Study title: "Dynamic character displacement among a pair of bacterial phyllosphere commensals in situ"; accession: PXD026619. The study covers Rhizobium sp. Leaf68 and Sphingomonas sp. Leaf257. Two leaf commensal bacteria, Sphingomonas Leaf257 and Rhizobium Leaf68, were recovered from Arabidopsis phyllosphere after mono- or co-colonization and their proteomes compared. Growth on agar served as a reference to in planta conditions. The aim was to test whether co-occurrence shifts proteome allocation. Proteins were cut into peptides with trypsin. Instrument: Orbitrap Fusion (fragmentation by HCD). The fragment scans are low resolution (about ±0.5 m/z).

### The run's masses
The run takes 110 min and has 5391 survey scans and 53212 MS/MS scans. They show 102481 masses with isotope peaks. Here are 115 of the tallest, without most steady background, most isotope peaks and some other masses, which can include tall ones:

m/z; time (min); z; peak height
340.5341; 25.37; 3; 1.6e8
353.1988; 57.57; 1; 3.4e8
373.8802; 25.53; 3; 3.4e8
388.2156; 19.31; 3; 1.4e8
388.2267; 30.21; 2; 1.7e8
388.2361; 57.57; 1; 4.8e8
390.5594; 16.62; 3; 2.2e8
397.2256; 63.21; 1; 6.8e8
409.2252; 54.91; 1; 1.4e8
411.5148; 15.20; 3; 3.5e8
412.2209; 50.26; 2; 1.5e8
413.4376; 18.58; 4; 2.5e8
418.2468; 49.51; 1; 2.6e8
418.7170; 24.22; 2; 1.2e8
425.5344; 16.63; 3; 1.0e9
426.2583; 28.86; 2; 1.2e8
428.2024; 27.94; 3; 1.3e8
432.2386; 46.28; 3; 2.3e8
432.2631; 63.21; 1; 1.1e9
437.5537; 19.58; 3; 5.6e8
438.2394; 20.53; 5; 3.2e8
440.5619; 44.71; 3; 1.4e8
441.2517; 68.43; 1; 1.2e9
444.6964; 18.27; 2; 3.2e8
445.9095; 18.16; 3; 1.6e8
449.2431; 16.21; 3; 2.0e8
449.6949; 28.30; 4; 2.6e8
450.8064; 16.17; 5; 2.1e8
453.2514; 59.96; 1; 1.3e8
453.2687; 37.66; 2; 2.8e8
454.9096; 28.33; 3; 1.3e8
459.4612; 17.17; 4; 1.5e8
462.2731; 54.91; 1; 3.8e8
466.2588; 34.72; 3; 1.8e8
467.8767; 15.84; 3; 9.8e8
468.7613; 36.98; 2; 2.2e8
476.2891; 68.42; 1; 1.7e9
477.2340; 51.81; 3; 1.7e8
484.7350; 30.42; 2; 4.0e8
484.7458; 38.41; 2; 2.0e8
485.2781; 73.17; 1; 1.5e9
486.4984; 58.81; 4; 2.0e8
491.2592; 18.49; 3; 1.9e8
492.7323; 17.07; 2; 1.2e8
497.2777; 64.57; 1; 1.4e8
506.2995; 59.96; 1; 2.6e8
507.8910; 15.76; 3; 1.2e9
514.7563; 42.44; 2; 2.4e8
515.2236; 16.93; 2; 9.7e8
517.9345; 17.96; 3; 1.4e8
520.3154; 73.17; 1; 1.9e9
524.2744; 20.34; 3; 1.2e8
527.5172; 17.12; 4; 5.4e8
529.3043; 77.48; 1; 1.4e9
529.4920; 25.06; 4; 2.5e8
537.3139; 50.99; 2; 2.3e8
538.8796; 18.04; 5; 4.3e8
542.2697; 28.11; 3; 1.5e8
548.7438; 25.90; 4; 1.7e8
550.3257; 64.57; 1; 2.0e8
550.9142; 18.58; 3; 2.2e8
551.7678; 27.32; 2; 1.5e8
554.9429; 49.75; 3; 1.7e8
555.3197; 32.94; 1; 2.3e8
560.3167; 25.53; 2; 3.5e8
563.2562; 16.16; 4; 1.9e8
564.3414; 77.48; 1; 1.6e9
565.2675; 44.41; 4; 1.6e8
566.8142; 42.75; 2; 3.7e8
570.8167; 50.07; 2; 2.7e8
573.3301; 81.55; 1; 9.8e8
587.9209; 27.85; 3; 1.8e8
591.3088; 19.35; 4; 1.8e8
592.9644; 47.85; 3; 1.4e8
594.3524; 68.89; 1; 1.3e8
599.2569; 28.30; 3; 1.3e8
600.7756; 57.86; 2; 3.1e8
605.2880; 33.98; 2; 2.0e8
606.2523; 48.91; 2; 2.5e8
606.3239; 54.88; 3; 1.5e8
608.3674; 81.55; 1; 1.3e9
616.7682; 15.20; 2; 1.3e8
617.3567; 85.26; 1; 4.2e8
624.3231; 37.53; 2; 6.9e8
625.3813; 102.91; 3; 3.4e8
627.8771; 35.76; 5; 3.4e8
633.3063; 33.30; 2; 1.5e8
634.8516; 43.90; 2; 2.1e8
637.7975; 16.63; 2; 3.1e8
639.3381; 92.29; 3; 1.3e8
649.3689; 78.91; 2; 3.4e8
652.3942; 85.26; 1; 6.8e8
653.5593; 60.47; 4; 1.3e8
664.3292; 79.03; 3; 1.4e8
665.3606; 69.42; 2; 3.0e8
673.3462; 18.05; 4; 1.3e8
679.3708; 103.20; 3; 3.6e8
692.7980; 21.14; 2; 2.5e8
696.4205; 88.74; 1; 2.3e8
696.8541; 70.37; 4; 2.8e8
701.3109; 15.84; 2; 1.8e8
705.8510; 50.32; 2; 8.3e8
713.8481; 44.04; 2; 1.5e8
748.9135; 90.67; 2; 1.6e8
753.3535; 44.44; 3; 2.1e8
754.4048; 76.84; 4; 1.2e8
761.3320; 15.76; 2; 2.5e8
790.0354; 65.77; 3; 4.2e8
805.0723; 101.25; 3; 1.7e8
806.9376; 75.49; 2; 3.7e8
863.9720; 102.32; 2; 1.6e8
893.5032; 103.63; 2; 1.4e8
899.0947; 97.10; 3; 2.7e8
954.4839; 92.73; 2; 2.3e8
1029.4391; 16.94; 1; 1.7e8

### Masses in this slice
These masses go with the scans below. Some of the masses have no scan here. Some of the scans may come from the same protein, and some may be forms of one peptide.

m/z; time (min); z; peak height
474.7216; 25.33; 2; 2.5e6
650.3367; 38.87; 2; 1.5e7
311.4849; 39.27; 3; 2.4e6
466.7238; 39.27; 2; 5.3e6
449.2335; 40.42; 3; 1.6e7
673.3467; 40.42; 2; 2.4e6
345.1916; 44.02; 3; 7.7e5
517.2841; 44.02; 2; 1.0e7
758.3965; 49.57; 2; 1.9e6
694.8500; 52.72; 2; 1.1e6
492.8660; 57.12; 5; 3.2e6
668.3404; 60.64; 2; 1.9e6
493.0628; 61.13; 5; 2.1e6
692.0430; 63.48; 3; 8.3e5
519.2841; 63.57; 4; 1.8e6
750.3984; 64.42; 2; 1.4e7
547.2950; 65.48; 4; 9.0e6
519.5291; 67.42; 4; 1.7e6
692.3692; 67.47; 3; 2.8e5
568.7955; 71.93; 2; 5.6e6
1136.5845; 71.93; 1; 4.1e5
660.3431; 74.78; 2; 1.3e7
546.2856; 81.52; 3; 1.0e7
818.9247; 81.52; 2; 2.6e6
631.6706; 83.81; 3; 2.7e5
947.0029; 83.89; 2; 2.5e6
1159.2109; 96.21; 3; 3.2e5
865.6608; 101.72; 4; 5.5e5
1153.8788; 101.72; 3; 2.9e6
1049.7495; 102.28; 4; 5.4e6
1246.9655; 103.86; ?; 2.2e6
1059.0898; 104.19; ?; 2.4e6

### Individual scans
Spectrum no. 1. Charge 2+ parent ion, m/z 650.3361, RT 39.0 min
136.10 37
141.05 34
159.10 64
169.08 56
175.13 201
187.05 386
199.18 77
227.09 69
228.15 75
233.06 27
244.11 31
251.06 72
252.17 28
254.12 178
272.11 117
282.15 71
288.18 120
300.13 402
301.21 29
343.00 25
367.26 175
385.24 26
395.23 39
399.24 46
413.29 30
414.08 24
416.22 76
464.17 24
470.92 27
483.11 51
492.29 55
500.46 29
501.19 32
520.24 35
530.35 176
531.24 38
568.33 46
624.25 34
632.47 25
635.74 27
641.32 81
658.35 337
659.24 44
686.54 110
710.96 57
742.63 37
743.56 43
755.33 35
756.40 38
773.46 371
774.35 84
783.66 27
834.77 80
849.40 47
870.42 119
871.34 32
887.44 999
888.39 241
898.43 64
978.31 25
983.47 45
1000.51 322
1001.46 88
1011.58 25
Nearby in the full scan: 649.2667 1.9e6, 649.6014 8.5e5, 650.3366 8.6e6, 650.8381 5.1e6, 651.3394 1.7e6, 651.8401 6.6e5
Best match: EGIINDQNQLR, 99%
Annotation:
y1 175.13
y2 288.18
y3 416.22
y4 530.35
y5 658.35
y6 773.46
y7 887.44
y8 1000.51
b2 187.05
b3 300.13
b4 413.29
y3-17 399.24
y6-18 755.33
y6-17 756.40
y7-17 870.42
y8-17 983.47
b2-18 169.08
b3-18 282.15
b4-18 395.23
b6-18 624.25
a2 159.10
a3 272.11
a4 385.24
y4 M+1 531.24
y5 M+1 659.24
y6 M+1 774.35
y7-17 M+1 871.34
y7 M+1 888.39
y8 M+1 1001.46

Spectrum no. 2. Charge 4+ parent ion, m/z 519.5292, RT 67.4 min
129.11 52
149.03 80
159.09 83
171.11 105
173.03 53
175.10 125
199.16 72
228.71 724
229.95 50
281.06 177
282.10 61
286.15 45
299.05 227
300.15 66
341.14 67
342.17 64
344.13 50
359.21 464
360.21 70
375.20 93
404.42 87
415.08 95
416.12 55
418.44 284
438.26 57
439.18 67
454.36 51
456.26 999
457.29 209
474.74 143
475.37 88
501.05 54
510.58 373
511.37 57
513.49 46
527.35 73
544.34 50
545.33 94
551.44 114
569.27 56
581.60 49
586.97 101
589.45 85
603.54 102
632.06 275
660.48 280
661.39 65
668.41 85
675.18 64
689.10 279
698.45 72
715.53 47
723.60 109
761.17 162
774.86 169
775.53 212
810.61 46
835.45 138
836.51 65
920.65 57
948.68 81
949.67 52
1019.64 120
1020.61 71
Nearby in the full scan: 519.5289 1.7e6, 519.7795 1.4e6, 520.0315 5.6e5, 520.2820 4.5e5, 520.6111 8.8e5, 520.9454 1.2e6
Best match: VVVRPFHIAWGGGN[+0.9840]GAPPSR, 90%
Annotation:
y1 175.10
y3 359.21
y4 456.26
y4(2+) 228.71
y5 527.35
b2 199.16
b4 454.36
b5 551.44
b6 698.45
b7 835.45
b7(2+) 418.44
b8 948.68
b8(2+) 474.74
b9 1019.64
b9(2+) 510.58
b10(2+) 603.54
b11(2+) 632.06
b12(2+) 660.48
b13(2+) 689.10
b15(2+) 774.86
b16(2+) 810.61
y4-18 438.26
a2 171.11
Imm-W 159.09
y3 M+1 360.21
y4 M+1 457.29
b7 M+1 836.51
b8 M+1 949.67
b9 M+1 1020.61

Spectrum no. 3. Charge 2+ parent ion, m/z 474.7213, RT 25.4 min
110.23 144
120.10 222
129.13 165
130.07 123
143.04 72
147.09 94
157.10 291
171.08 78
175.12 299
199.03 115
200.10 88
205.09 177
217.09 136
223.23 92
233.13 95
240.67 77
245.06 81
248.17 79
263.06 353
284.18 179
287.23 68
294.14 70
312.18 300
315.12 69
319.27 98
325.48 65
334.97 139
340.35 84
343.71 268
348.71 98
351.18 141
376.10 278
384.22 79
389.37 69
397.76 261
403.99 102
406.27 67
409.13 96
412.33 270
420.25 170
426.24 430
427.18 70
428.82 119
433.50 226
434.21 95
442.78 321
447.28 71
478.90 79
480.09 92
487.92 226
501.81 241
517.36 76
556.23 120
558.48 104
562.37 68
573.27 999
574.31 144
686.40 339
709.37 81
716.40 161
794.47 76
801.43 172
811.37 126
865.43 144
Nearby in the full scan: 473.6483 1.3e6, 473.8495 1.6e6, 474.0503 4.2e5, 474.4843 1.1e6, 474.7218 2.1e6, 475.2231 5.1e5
Best match: M[+15.9949]DLFNHR, 99%
Annotation:
y1 175.12
y2 312.18
y3 426.24
y4 573.27
y4(2+) 287.23
y5 686.40
y5(2+) 343.71
y6 801.43
b2 263.06
b3 376.10
y1-18 157.10
y2-18 294.14
y4-17 556.23
b2-18 245.06
Imm-F 120.10
y3 M+1 427.18
y4 M+1 574.31

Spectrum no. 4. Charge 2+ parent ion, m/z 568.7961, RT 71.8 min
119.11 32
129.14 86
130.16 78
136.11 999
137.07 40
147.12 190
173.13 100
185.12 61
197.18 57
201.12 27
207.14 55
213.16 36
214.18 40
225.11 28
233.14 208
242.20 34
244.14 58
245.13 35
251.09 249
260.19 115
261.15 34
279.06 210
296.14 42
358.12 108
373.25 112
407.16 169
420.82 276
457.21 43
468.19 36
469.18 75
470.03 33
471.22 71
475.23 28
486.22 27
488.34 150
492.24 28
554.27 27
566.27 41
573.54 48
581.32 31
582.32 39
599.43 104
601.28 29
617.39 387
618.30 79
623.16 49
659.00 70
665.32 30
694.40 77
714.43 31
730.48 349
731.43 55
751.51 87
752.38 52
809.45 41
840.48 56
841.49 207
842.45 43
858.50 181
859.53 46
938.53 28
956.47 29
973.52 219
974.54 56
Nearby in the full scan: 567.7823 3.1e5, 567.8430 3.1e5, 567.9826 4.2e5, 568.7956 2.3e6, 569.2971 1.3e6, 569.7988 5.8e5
Best match: YDQIEDLLK, 99%
Annotation:
y1 147.12
y2 260.19
y3 373.25
y4 488.34
y5 617.39
y6 730.48
y7 858.50
y8 973.52
b2 279.06
b3 407.16
y1-18 129.14
y2-18 242.20
y4-17 471.22
y5-18 599.43
y7-18 840.48
y7-17 841.49
y7-18(2+) 420.82
y8-17 956.47
a2 251.09
a4 492.24
y5 M+1 618.30
y6 M+1 731.43
y7-17 M+1 842.45
y8 M+1 974.54

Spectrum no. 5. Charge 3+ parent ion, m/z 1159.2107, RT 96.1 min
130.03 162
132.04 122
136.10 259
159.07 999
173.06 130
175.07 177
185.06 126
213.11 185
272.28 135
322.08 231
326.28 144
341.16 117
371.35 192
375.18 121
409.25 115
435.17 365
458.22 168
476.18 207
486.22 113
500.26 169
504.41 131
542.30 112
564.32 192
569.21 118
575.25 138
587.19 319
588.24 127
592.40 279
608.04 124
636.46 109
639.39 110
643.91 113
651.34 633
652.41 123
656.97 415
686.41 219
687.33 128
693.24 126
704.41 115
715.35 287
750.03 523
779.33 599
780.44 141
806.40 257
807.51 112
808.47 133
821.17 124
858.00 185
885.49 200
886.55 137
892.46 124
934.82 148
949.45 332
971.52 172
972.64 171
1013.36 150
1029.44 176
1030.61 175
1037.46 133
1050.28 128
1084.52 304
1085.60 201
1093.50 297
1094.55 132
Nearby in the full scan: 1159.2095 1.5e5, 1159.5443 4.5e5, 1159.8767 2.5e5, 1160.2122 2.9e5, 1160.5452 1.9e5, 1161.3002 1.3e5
Best match: IVQFTHDDGAVEWIGTYTAYDGSGIQSELM[+15.9949]R, 99%
Annotation:
y1 175.07
y2 322.08
y3 435.17
y4 564.32
y5 651.34
y5(2+) 326.28
y6 779.33
y7 892.46
y8 949.45
y10 1093.50
y12(2+) 686.41
b2 213.11
b3 341.16
b9 1013.36
b10 1084.52
b11(2+) 592.40
b12(2+) 656.97
b13(2+) 750.03
b14(2+) 806.40
b16(2+) 885.49
a2 185.06
Imm-Y 136.10
Imm-W 159.07
y5 M+1 652.41
y6 M+1 780.44
b10 M+1 1085.60
y10 M+1 1094.55

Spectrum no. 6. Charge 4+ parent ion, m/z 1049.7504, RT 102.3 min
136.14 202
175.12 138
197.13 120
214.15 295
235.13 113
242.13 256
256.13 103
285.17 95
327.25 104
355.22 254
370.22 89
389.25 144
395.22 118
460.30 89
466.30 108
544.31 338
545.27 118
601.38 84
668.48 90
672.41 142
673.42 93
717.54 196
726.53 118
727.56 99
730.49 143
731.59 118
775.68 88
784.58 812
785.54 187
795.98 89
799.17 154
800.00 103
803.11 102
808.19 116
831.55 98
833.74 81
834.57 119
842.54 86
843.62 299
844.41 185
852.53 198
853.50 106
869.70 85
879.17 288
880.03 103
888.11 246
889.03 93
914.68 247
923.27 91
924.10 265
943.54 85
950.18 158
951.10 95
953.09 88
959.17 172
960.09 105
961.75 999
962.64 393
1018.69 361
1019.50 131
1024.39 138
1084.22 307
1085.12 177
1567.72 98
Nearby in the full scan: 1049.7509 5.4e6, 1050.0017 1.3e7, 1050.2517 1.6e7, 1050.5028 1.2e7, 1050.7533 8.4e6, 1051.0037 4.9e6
Best match: QLIGAYFC[+57.0215]HEYSYAAAALMNPSAVPHFDQTGIQPGSQR, 99%
Annotation:
y1 175.12
y5 544.31
y6 672.41
y8 842.54
y9 943.54
y14 1567.72
y16(2+) 869.70
y18(2+) 961.75
y19(2+) 1018.69
y20(2+) 1084.22
b2 242.13
b3 355.22
b14(2+) 852.53
b15(2+) 888.11
b17(2+) 959.17
y2-18 285.17
b4-17 395.22
b5-17 466.30
a2 214.15
a3 327.25
y22(3+) or y14(2+) 784.58
Imm-Y 136.14
y5 M+1 545.27

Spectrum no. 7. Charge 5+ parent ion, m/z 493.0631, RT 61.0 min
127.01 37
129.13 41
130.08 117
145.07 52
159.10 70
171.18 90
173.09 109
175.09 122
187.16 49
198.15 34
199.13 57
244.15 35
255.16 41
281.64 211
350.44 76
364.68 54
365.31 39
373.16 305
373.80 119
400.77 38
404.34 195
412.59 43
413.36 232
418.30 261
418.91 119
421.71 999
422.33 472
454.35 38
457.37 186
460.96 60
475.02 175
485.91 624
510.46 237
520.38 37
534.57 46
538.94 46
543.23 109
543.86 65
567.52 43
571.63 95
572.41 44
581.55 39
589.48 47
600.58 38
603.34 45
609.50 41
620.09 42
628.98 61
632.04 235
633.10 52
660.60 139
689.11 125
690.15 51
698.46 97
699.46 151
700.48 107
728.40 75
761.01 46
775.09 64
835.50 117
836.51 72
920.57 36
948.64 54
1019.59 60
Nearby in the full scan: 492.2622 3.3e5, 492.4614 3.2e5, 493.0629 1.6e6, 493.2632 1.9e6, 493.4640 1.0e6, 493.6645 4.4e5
Compared with scan 2, the neutral mass is about 386.19 Da heavier. Recurring here: that scan's b8(2+), b9, b9(2+), b11(2+), b12(2+), b13(2+), b15(2+) and y1.
Best match: VVVRPFHIAWGGGN[+0.9840]GAPPSRTER, 98%
Annotation:
y1 175.09
y6(2+) 373.16
y8(2+) 457.37
y9(2+) 485.91
y11(2+) 571.63
y12(2+) 600.58
y13(2+) 628.98
b2 199.13
b4 454.35
b6 698.46
b7 835.50
b7(2+) 418.30
b8 948.64
b8(2+) 475.02
b9 1019.59
b9(2+) 510.46
b11(2+) 632.04
b12(2+) 660.60
b13(2+) 689.11
b15(2+) 775.09
y6-17 728.40
a2 171.18
b11(3+) or y7(2+) 421.71
Imm-W 159.10
b7 M+1 836.51

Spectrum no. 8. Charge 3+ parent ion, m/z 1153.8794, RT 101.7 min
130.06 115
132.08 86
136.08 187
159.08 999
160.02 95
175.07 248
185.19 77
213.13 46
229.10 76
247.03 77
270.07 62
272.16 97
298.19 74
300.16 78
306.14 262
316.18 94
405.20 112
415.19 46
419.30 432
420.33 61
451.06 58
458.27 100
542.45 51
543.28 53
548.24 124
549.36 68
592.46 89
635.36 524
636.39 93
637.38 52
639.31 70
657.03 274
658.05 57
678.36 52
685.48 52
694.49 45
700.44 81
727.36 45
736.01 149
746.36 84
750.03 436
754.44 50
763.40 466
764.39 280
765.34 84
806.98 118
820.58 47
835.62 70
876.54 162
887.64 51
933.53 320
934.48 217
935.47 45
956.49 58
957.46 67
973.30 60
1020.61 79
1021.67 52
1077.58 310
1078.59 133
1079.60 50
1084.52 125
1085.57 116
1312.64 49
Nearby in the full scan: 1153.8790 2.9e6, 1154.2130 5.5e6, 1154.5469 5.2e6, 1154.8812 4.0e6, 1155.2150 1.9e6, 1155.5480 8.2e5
Against scan 5, this peptide measures about 15.99 Da lighter. Recurring here: scan 5's b2, b10, b11(2+), b12(2+), b13(2+) and y1. Shifted by that mass: that scan's y2 to 306.14, y3 to 419.30, y4 to 548.24, y5 to 635.36, y6 to 763.40.
Best match: IVQFTHDDGAVEWIGTYTAYDGSGIQSELMR, 99%
Annotation:
y1 175.07
y2 306.14
y3 419.30
y4 548.24
y5 635.36
y6 763.40
y7 876.54
y8 933.53
y9 1020.61
y10 1077.58
y12(2+) 678.36
b2 213.13
b8 956.49
b10 1084.52
b11(2+) 592.46
b12 1312.64
b12(2+) 657.03
b13(2+) 750.03
y6-17 746.36
a2 185.19
Imm-Y 136.08
Imm-W 159.08
y3 M+1 420.33
y5 M+1 636.39
y6 M+1 764.39
y8 M+1 934.48
y9 M+1 1021.67
y10 M+1 1078.59

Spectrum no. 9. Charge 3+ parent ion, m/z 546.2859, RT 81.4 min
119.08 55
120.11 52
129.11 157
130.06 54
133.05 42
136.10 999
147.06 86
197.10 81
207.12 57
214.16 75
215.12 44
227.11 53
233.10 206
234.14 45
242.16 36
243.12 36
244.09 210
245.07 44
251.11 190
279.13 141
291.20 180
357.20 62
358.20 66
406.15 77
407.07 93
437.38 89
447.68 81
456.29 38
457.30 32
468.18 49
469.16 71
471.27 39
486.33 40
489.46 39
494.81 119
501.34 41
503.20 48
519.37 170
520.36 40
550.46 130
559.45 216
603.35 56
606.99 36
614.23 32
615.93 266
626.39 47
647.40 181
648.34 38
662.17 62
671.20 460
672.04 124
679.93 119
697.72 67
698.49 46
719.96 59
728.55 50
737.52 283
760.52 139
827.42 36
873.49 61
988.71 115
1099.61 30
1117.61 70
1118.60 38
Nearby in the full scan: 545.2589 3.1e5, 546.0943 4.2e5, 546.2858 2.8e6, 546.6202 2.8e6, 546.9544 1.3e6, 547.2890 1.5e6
Against scan 4, the neutral mass is about 500.26 Da heavier. The peaks in common include scan 4's b2, b3 and y1. Shifted by that mass: scan 4's y2 to 760.52 (y7 here), y3 to 873.49 (y8 here), y4 to 988.71 (y9 here), y5 to 1117.61 (y10 here).
Best match: YDQIEDLLKLDGSK, 99%
Annotation:
y1 147.06
y3 291.20
y4 406.15
y5 519.37
y6 647.40
y7 760.52
y8 873.49
y8(2+) 437.38
y9 988.71
y9(2+) 494.81
y10 1117.61
y10(2+) 559.45
y11(2+) 615.93
y12(2+) 679.93
b2 279.13
b3 407.07
y1-18 129.11
y5-18 501.34
y10-18(2+) 550.46
y12-18(2+) 671.20
b4-17 503.20
a2 251.11
Imm-Y 136.10
y6 M+1 648.34

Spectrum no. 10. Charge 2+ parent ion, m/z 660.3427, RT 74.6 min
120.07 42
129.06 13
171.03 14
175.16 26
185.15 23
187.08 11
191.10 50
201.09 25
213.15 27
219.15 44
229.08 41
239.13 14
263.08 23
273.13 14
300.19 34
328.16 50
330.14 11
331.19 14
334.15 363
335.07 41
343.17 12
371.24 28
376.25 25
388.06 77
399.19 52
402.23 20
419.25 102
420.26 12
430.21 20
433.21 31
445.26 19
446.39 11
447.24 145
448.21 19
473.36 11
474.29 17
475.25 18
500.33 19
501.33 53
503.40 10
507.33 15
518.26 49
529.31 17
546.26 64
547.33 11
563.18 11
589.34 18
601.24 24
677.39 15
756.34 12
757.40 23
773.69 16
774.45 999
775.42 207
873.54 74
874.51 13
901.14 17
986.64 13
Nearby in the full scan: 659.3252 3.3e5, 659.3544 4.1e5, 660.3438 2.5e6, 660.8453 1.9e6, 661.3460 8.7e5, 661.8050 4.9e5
Best match: AFDLVPMTGAAAR, 99%
Annotation:
y1 175.16
y8 774.45
y9 873.54
b2 219.15
b3 334.15
b4 447.24
y2-17 229.08
y3-17 300.19
y4-17 371.24
b2-18 201.09
b4-17 430.21
a2 191.10
a4 419.25
a5 518.26
Imm-F 120.07
b4 M+1 448.21
y8 M+1 775.42
y9 M+1 874.51

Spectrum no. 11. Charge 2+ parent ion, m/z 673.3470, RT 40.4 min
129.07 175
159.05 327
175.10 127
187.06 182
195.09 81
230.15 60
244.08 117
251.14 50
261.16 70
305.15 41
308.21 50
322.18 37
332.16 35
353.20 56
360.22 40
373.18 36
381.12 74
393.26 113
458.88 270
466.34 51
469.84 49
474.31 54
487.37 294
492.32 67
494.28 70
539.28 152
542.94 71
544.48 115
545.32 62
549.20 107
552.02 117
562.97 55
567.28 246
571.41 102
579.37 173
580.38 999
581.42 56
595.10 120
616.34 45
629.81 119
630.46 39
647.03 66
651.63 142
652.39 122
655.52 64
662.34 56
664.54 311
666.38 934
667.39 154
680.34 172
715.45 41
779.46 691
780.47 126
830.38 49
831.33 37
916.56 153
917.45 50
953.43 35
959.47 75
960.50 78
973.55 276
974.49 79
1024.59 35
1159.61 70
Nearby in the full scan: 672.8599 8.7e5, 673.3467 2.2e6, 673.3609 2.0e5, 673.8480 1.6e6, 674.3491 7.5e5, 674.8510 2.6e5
Best match: SVGEGHISSVAFR, 99%
Annotation:
y1 175.10
y2 322.18
y3 393.26
y4 492.32
y5 579.37
y6 666.38
y7 779.46
y8 916.56
y8(2+) 458.88
y9 973.55
y9(2+) 487.37
y10(2+) 552.02
y11 1159.61
y11(2+) 580.38
y12(2+) 629.81
b2 187.06
b3 244.08
b4 373.18
b6 567.28
b7 680.34
b10 953.43
b11 1024.59
y2-17 305.15
y4-18 474.31
y11-18(2+) 571.41
b6-18 549.20
b7-18 662.34
a2 159.05
a6 539.28
precursor-18(2+) 664.54
y6 M+1 667.39
y7 M+1 780.47
y8 M+1 917.45
y9 M+1 974.49

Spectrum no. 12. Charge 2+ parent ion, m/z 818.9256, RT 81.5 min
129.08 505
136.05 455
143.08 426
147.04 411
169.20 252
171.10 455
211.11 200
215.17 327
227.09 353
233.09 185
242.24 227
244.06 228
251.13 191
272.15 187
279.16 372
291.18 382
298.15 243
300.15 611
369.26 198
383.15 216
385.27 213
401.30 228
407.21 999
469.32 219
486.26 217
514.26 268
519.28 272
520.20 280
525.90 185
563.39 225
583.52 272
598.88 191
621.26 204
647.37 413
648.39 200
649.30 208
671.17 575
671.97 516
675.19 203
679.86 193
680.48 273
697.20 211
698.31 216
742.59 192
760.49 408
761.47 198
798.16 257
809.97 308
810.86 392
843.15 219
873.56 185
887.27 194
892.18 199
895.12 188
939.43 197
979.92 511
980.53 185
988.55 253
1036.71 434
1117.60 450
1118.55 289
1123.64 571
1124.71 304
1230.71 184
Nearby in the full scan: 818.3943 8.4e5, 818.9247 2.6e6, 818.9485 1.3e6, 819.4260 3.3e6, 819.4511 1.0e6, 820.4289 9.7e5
Same neutral mass as scan 9, in a different charge state and at about the same time. The peaks in common include that scan's y3, y5, y6, y7, y8, y9, y10 and y12(2+).
Best match: YDQIEDLLKLDGSK, 99%
Annotation:
y1 147.04
y3 291.18
y5 519.28
y6 647.37
y7 760.49
y8 873.56
y9 988.55
y10 1117.60
y11 1230.71
y12(2+) 679.86
b2 279.16
b3 407.21
b4 520.20
b5 649.30
y1-18 129.08
a2 251.13
a5 621.26
precursor-18(2+) 809.97
precursor-17(2+) 810.86
y6 M+1 648.39
y7 M+1 761.47

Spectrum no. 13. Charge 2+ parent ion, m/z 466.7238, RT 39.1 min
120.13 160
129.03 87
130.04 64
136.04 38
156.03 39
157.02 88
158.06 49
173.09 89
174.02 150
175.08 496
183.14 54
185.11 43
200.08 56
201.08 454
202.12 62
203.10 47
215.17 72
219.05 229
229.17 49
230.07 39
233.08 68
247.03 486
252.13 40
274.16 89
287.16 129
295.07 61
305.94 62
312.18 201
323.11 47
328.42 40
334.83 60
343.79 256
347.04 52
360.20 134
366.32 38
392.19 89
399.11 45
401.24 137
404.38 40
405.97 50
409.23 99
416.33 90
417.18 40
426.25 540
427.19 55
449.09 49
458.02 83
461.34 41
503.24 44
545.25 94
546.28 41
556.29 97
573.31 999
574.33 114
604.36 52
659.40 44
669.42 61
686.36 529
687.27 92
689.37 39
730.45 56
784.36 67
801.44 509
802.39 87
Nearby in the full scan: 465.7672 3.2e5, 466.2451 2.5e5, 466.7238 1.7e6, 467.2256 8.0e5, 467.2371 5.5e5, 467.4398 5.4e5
Relative to scan 3, this peptide measures about 16.00 Da lighter. Recurring here: that scan's y1, y2, y3, y4, y4(2+), y5, y5(2+) and y6. Moved by the same mass: that scan's b2 to 247.03, b3 to 360.20.
Best match: MDLFNHR, 99%
Annotation:
y1 175.08
y2 312.18
y3 426.25
y4 573.31
y4(2+) 287.16
y5 686.36
y5(2+) 343.79
y6 801.44
y6(2+) 401.24
b2 247.03
b3 360.20
y2-17 295.07
y3-17 409.23
y4-17 556.29
y5-17 669.42
y6-17 784.36
y6-18(2+) 392.19
b2-18 229.17
a2 219.05
precursor-18(2+) 458.02
Imm-F 120.13
y3 M+1 427.19
y4 M+1 574.33
y5 M+1 687.27
y6 M+1 802.39

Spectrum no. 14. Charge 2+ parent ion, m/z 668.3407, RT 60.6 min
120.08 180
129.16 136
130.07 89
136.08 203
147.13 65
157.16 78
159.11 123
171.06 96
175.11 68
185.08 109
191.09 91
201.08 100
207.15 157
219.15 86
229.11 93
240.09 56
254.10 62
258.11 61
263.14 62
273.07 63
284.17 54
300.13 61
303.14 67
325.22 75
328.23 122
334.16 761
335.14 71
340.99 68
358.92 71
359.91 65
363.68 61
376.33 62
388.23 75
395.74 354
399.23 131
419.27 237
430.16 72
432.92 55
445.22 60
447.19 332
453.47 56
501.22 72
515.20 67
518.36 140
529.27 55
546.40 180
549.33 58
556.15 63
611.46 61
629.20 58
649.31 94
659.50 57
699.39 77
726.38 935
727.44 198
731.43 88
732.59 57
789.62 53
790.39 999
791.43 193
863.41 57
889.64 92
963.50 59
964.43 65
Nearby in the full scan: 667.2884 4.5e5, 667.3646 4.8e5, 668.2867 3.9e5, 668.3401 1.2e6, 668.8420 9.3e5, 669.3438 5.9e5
Against scan 10, the neutral mass is about 16.00 Da heavier. The peaks in common include scan 10's b2, b3, b4 and y1. Shifted by that mass: scan 10's y8 to 790.39, y9 to 889.64.
Best match: AFDLVPM[+15.9949]TGAAAR, 99%
Annotation:
y1 175.11
y4 388.23
y5 445.22
y8 790.39
y8(2+) 395.74
y9 889.64
b2 219.15
b3 334.16
b4 447.19
y1-18 157.16
y2-17 229.11
y3-17 300.13
b2-18 201.08
a2 191.09
a4 419.27
a5 518.36
a8 863.41
b5 or y6 546.40
precursor-18(2+) 659.50
Imm-F 120.08
y8 M+1 791.43

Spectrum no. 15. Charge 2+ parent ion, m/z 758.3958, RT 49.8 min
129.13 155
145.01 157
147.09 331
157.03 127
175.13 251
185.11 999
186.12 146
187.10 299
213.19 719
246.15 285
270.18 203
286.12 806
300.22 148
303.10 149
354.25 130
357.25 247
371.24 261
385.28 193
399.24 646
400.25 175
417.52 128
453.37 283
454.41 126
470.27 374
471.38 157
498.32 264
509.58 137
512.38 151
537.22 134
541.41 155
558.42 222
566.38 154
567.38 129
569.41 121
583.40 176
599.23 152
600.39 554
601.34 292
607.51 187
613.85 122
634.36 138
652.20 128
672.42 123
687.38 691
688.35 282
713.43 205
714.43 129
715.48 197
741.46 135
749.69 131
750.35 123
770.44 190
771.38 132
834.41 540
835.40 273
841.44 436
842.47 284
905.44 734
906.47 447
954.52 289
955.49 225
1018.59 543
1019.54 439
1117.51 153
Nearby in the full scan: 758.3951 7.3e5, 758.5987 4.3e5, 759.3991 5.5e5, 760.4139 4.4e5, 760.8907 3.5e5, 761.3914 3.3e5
Best match: LVGEVLAM[+15.9949]SPQEAR, 99%
Annotation:
y1 175.13
y2 246.15
y5 600.39
y6 687.38
y7 834.41
y8 905.44
y8(2+) 453.37
y9 1018.59
y10 1117.51
b2 213.19
b3 270.18
b4 399.24
b5 498.32
y3-18 357.25
a2 185.11
a4 371.24
a6 583.40
precursor-18(2+) 749.69
b4 M+1 400.25
y5 M+1 601.34
y6 M+1 688.35
y7 M+1 835.40
y8 M+1 906.47
y9 M+1 1019.54

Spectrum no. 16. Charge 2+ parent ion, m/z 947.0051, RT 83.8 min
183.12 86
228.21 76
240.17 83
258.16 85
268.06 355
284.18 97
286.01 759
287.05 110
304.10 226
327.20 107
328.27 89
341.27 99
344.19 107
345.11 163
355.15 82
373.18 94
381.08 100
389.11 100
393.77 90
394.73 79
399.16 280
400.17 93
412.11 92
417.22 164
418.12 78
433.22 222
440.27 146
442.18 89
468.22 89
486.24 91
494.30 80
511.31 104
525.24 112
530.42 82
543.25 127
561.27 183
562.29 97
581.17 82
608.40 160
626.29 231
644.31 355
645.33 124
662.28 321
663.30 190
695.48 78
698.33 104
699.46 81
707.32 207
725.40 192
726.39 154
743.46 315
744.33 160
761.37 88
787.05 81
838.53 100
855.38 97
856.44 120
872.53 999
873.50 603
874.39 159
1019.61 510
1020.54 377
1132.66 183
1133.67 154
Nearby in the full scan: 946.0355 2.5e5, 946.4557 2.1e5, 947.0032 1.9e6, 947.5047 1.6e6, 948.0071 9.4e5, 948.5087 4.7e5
Best match: DSTLSGTVIFPITQAQSK, 99%
Annotation:
y4 433.22
y8 872.53
y9 1019.61
y10 1132.66
y13(2+) 695.48
b3 304.10
b4 417.22
b8 761.37
y3-18 344.19
b3-18 286.01
b4-18 399.16
b5-18 486.24
b7-18 644.31
b8-18 743.46
b9-18 856.44
a4 389.11
b6-18 or y5-18 543.25
b6 or y5 561.27
b7 or y6 662.28
b4-18 M+1 400.17
b8-18 M+1 744.33
y8 M+1 873.50
y9 M+1 1020.54
y10 M+1 1133.67

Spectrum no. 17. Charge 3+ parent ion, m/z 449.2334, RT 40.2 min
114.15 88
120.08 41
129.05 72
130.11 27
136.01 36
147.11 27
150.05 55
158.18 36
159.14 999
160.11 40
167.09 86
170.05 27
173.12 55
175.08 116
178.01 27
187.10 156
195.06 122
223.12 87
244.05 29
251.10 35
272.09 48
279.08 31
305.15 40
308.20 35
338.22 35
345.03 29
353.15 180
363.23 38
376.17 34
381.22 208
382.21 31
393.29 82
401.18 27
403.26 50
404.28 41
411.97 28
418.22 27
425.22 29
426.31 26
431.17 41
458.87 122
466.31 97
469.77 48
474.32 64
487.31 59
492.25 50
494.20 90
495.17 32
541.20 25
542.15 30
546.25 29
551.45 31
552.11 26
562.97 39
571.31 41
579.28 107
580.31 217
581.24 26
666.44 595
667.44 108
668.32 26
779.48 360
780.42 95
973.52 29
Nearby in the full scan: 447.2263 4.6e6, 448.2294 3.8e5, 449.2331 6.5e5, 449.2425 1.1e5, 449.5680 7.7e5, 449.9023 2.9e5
The same neutral mass as scan 11, in a different charge state and at about the same time. Shared peaks include that scan's y4, y5, y6, y7, y8(2+), y9, y9(2+) and y11(2+).
Best match: SVGEGHISSVAFR, 99%
Annotation:
y1 175.08
y3 393.29
y4 492.25
y5 579.28
y6 666.44
y7 779.48
y8(2+) 458.87
y9 973.52
y9(2+) 487.31
y11(2+) 580.31
b2 187.10
b3 244.05
y2-17 305.15
y3-17 376.17
y4-18 474.32
a2 159.14
y7-18(2+) or y11-18(3+) 381.22
Imm-F 120.08
y6 M+1 667.44
y7 M+1 780.42

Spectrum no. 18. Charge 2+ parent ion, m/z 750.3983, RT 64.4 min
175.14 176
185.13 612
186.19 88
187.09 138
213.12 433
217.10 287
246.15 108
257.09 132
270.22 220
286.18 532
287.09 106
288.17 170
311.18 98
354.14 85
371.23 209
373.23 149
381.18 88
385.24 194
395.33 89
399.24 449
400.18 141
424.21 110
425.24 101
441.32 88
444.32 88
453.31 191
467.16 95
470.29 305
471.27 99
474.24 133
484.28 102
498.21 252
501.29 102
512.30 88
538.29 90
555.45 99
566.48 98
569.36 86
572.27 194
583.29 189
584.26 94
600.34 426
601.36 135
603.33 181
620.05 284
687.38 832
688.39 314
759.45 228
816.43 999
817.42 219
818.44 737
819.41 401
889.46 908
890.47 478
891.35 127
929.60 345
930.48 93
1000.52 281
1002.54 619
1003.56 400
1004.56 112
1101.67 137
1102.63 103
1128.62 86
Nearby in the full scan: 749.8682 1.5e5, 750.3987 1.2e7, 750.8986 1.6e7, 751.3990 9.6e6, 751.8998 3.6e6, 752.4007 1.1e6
Against scan 15, the neutral mass is about 16.00 Da lighter. Shared peaks include scan 15's b2, b3, b4, b5, y1, y2, y5 and y6. Shifted by that mass: that scan's y7 to 818.44, y8 to 889.46, y9 to 1002.54, y10 to 1101.67.
Best match: LVGEVLAMSPQEAR, 99%
Annotation:
y1 175.14
y2 246.15
y5 600.34
y6 687.38
y7 818.44
y8 889.46
y9 1002.54
y10 1101.67
b2 213.12
b3 270.22
b4 399.24
b5 498.21
y5-17 583.29
b4-18 381.18
a2 185.13
a4 371.23
a5 470.29
b4 M+1 400.18
y5-17 M+1 584.26
y5 M+1 601.36
y6 M+1 688.39
y7 M+1 819.41
y8 M+1 890.47
y9 M+1 1003.56
y10 M+1 1102.63

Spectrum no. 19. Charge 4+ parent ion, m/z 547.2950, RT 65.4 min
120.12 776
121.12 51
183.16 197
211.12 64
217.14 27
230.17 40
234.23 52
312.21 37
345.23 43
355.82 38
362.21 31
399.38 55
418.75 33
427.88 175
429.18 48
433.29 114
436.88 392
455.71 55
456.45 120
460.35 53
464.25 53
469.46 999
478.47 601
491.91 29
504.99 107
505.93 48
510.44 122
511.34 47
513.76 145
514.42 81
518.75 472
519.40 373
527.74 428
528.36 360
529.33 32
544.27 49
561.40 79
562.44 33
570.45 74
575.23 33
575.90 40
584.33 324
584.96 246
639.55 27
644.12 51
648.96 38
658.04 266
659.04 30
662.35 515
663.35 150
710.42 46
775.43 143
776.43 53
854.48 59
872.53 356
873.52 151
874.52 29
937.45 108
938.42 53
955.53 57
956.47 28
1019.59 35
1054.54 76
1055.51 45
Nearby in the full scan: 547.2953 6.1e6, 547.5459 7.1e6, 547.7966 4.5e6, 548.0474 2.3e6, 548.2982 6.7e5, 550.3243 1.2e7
Compared with scan 16, the neutral mass is about 293.16 Da heavier. Shared peaks include scan 16's y4, y8 and y9. Moved by the same mass: that scan's b4 to 710.42 (b6 here), b8 to 1054.54 (b10 here).
Best match: HRDSTLSGTVIFPITQAQSK, 99%
Annotation:
y2 234.23
y3 362.21
y4 433.29
y5 561.40
y6 662.35
y7 775.43
y8 872.53
y8(2+) 436.88
y9 1019.59
y9(2+) 510.44
b6 710.42
b6(2+) 355.82
b7(2+) 399.38
b8(2+) 427.88
b9 955.53
b9(2+) 478.47
b10 1054.54
b10(2+) 527.74
b11(2+) 584.33
y3-17 345.23
y5-17 544.27
b9-18 937.45
b10-18(2+) 518.75
b12(2+) or y12-18(2+) 658.04
Imm-F 120.12
y5 M+1 562.44
y6 M+1 663.35
y7 M+1 776.43
y8 M+1 873.52
b9 M+1 956.47
b10 M+1 1055.51

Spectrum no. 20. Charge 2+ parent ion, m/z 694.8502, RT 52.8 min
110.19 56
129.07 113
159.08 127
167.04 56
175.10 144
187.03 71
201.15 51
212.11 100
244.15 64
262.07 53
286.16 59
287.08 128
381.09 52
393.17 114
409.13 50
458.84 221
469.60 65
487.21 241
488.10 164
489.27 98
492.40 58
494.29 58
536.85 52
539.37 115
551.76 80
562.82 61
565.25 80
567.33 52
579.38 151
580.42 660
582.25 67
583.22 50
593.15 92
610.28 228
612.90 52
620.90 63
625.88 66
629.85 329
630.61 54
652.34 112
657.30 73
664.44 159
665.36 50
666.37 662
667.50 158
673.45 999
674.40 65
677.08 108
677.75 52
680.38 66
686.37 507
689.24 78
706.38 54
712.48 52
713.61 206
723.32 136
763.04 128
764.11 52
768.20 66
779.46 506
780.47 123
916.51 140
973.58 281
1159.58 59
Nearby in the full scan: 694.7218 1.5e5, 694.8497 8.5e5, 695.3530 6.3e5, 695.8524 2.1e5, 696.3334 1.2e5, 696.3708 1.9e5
Relative to scan 11, this peptide measures about 43.01 Da heavier. Recurring here: scan 11's y8, y8(2+), y9, y9(2+), y10(2+), y11, y11(2+) and y12(2+). Shifted by that mass: that scan's b3 to 287.08, b6 to 610.28, b7 to 723.32.
Best match: [+43.0058]-SVGEGHISSVAFR, 90%
Annotation:
y1 175.10
y3 393.17
y4 492.40
y5 579.38
y6 666.37
y7 779.46
y8 916.51
y8(2+) 458.84
y9 973.58
y9(2+) 487.21
y10(2+) 551.76
y11 1159.58
y11(2+) 580.42
y12(2+) 629.85
b3 287.08
b6 610.28
b7 723.32
b2-18 212.11
a6 582.25
Imm-H 110.19
y6 M+1 667.50
y7 M+1 780.47

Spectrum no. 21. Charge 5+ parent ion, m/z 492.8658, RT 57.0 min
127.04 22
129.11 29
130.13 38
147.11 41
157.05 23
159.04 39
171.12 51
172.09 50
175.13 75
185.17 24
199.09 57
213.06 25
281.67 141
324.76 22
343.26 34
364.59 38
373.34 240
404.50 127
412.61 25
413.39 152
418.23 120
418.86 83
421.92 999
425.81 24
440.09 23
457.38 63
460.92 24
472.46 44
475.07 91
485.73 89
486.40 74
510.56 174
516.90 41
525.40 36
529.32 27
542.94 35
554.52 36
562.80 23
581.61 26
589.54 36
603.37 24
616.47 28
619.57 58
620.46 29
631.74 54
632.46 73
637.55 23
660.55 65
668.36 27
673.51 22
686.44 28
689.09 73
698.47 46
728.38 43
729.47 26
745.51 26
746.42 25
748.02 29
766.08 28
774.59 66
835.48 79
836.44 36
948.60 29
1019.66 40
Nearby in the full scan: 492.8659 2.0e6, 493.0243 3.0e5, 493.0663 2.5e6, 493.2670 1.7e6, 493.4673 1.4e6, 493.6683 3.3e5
Against scan 7, this peptide measures about 0.99 Da lighter. Shared peaks include that scan's b8, b8(2+), b9, b9(2+), b12(2+), y1, y6(2+) and y9(2+).
Best match: VVVRPFHIAWGGGNGAPPSRTER, 99%
Annotation:
y1 175.13
y6 745.51
y6(2+) 373.34
y9(2+) 485.73
b2 199.09
b6 698.47
b7 835.48
b7(2+) 418.23
b8 948.60
b8(2+) 475.07
b9 1019.66
b9(2+) 510.56
b12(2+) 660.55
b15(2+) 774.59
a2 171.12
b11(3+) or y7(2+) 421.92
Imm-W 159.04
b7 M+1 836.44

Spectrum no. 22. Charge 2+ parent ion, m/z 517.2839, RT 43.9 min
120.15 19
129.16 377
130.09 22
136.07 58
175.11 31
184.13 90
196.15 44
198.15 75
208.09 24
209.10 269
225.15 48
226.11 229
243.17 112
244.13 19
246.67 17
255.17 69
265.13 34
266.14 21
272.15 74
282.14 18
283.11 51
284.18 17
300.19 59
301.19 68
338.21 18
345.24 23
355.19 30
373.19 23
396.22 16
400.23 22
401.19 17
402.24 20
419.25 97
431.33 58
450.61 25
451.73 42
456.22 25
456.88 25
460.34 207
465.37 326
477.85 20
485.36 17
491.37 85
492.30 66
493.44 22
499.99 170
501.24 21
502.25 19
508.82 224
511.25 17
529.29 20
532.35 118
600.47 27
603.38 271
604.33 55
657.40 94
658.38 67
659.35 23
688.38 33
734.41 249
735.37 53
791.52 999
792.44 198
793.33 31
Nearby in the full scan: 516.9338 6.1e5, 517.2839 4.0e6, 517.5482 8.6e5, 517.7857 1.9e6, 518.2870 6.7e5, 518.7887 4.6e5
Best match: NKGMALFPR, 99%
Annotation:
y1 175.11
y3 419.25
y4 532.35
y5 603.38
y6 734.41
y7 791.52
y8(2+) 460.34
b2 243.17
b3 300.19
b4 431.33
y2-17 255.17
y3-17 402.24
b2-18 225.15
b2-17 226.11
b3-18 282.14
b3-17 283.11
Imm-F 120.15
y5 M+1 604.33
y6 M+1 735.37
y7 M+1 792.44

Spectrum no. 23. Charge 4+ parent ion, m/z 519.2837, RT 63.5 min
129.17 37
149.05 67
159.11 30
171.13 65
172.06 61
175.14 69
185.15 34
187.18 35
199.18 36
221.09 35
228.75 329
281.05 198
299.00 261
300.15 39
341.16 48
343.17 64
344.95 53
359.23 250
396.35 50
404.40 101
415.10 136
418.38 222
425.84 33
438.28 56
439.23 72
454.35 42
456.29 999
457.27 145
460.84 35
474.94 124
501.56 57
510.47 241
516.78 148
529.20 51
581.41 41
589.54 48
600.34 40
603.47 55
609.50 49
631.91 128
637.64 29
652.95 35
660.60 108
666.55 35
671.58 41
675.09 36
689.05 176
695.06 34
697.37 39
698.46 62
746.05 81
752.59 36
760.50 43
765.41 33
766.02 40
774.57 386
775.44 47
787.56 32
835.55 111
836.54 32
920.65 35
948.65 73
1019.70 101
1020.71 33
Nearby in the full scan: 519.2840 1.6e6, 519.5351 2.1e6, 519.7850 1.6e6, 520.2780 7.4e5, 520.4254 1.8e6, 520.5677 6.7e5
Compared with scan 2, the neutral mass is about 0.98 Da lighter. Recurring here: scan 2's b10(2+), b11(2+), b12(2+), b15(2+), y1, y3, y4 and y4(2+).
Best match: VVVRPFHIAWGGGNGAPPSR, 99%
Annotation:
y1 175.14
y3 359.23
y4 456.29
y4(2+) 228.75
b2 199.18
b4 454.35
b7 835.55
b7(2+) 418.38
b8 948.65
b8(2+) 474.94
b9 1019.70
b9(2+) 510.47
b10(2+) 603.47
b11(2+) 631.91
b12(2+) 660.60
b14(2+) 746.05
b15(2+) 774.57
b15(3+) 516.78
y4-18 438.28
y4-17 439.23
a8 920.65
y14(2+) or b13(2+) 689.05
Imm-W 159.11
y4 M+1 457.27
b7 M+1 836.54
b9 M+1 1020.71

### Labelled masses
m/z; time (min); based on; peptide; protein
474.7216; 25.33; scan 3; M[+15.9949]DLFNHR; Glycoside hydrolase family 130 protein (A0ABU5LQ97)
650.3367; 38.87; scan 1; EGIINDQNQLR; Glycoside hydrolase family 130 protein (A0ABU5LQ97)
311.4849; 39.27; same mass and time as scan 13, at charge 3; MDLFNHR; Glycoside hydrolase family 130 protein (A0ABU5LQ97)
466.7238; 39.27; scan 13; MDLFNHR; Glycoside hydrolase family 130 protein (A0ABU5LQ97)
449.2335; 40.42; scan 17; SVGEGHISSVAFR; Glycoside hydrolase family 130 protein (A0ABU5LQ97)
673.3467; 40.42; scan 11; SVGEGHISSVAFR; Glycoside hydrolase family 130 protein (A0ABU5LQ97)
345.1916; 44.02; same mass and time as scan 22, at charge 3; NKGMALFPR; Glycoside hydrolase family 130 protein (A0ABU5LQ97)
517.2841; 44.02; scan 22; NKGMALFPR; Glycoside hydrolase family 130 protein (A0ABU5LQ97)
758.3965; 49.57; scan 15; LVGEVLAM[+15.9949]SPQEAR; Glycoside hydrolase family 130 protein (A0ABU5LQ97)
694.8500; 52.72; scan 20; [+43.0058]-SVGEGHISSVAFR; Glycoside hydrolase family 130 protein (A0ABU5LQ97)
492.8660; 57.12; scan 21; VVVRPFHIAWGGGNGAPPSRTER; Glycoside hydrolase family 130 protein (A0ABU5LQ97)
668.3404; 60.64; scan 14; AFDLVPM[+15.9949]TGAAAR; Glycoside hydrolase family 130 protein (A0ABU5LQ97)
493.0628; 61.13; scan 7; VVVRPFHIAWGGGN[+0.9840]GAPPSRTER; Glycoside hydrolase family 130 protein (A0ABU5LQ97)
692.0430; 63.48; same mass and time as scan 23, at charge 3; VVVRPFHIAWGGGNGAPPSR; Glycoside hydrolase family 130 protein (A0ABU5LQ97)
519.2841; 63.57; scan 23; VVVRPFHIAWGGGNGAPPSR; Glycoside hydrolase family 130 protein (A0ABU5LQ97)
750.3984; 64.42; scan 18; LVGEVLAMSPQEAR; Glycoside hydrolase family 130 protein (A0ABU5LQ97)
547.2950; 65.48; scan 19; HRDSTLSGTVIFPITQAQSK; Glycoside hydrolase family 130 protein (A0ABU5LQ97)
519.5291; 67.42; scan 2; VVVRPFHIAWGGGN[+0.9840]GAPPSR; Glycoside hydrolase family 130 protein (A0ABU5LQ97)
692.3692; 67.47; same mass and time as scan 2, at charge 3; VVVRPFHIAWGGGN[+0.9840]GAPPSR; Glycoside hydrolase family 130 protein (A0ABU5LQ97)
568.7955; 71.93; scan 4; YDQIEDLLK; Glycoside hydrolase family 130 protein (A0ABU5LQ97)
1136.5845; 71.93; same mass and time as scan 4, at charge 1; YDQIEDLLK; Glycoside hydrolase family 130 protein (A0ABU5LQ97)
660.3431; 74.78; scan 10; AFDLVPMTGAAAR; Glycoside hydrolase family 130 protein (A0ABU5LQ97)
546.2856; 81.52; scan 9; YDQIEDLLKLDGSK; Glycoside hydrolase family 130 protein (A0ABU5LQ97)
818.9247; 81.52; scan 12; YDQIEDLLKLDGSK; Glycoside hydrolase family 130 protein (A0ABU5LQ97)
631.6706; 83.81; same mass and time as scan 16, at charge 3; DSTLSGTVIFPITQAQSK; Glycoside hydrolase family 130 protein (A0ABU5LQ97)
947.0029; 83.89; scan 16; DSTLSGTVIFPITQAQSK; Glycoside hydrolase family 130 protein (A0ABU5LQ97)
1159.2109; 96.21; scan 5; IVQFTHDDGAVEWIGTYTAYDGSGIQSELM[+15.9949]R; Glycoside hydrolase family 130 protein (A0ABU5LQ97)
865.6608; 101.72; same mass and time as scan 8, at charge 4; IVQFTHDDGAVEWIGTYTAYDGSGIQSELMR; Glycoside hydrolase family 130 protein (A0ABU5LQ97)
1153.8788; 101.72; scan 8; IVQFTHDDGAVEWIGTYTAYDGSGIQSELMR; Glycoside hydrolase family 130 protein (A0ABU5LQ97)
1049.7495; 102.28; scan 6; QLIGAYFC[+57.0215]HEYSYAAAALMNPSAVPHFDQTGIQPGSQR; Glycoside hydrolase family 130 protein (A0ABU5LQ97)
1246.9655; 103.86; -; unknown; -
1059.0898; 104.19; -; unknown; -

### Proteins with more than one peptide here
- Scans 1, 2, 3, 4, 5, 6, 7, 8, 9, 10, 11, 12, 13, 14, 15, 16, 17, 18, 19, 20, 21, 22 and 23: 14 peptides of Glycoside hydrolase family 130 protein (N4G62_08645, A0ABU5LQ97, Sphingomonas sanguinis). These scans cover residues 1-7, 17-53, 78-91, 98-135, 142-165, 196-215, 222-252 and 258-279 of its 427 residues.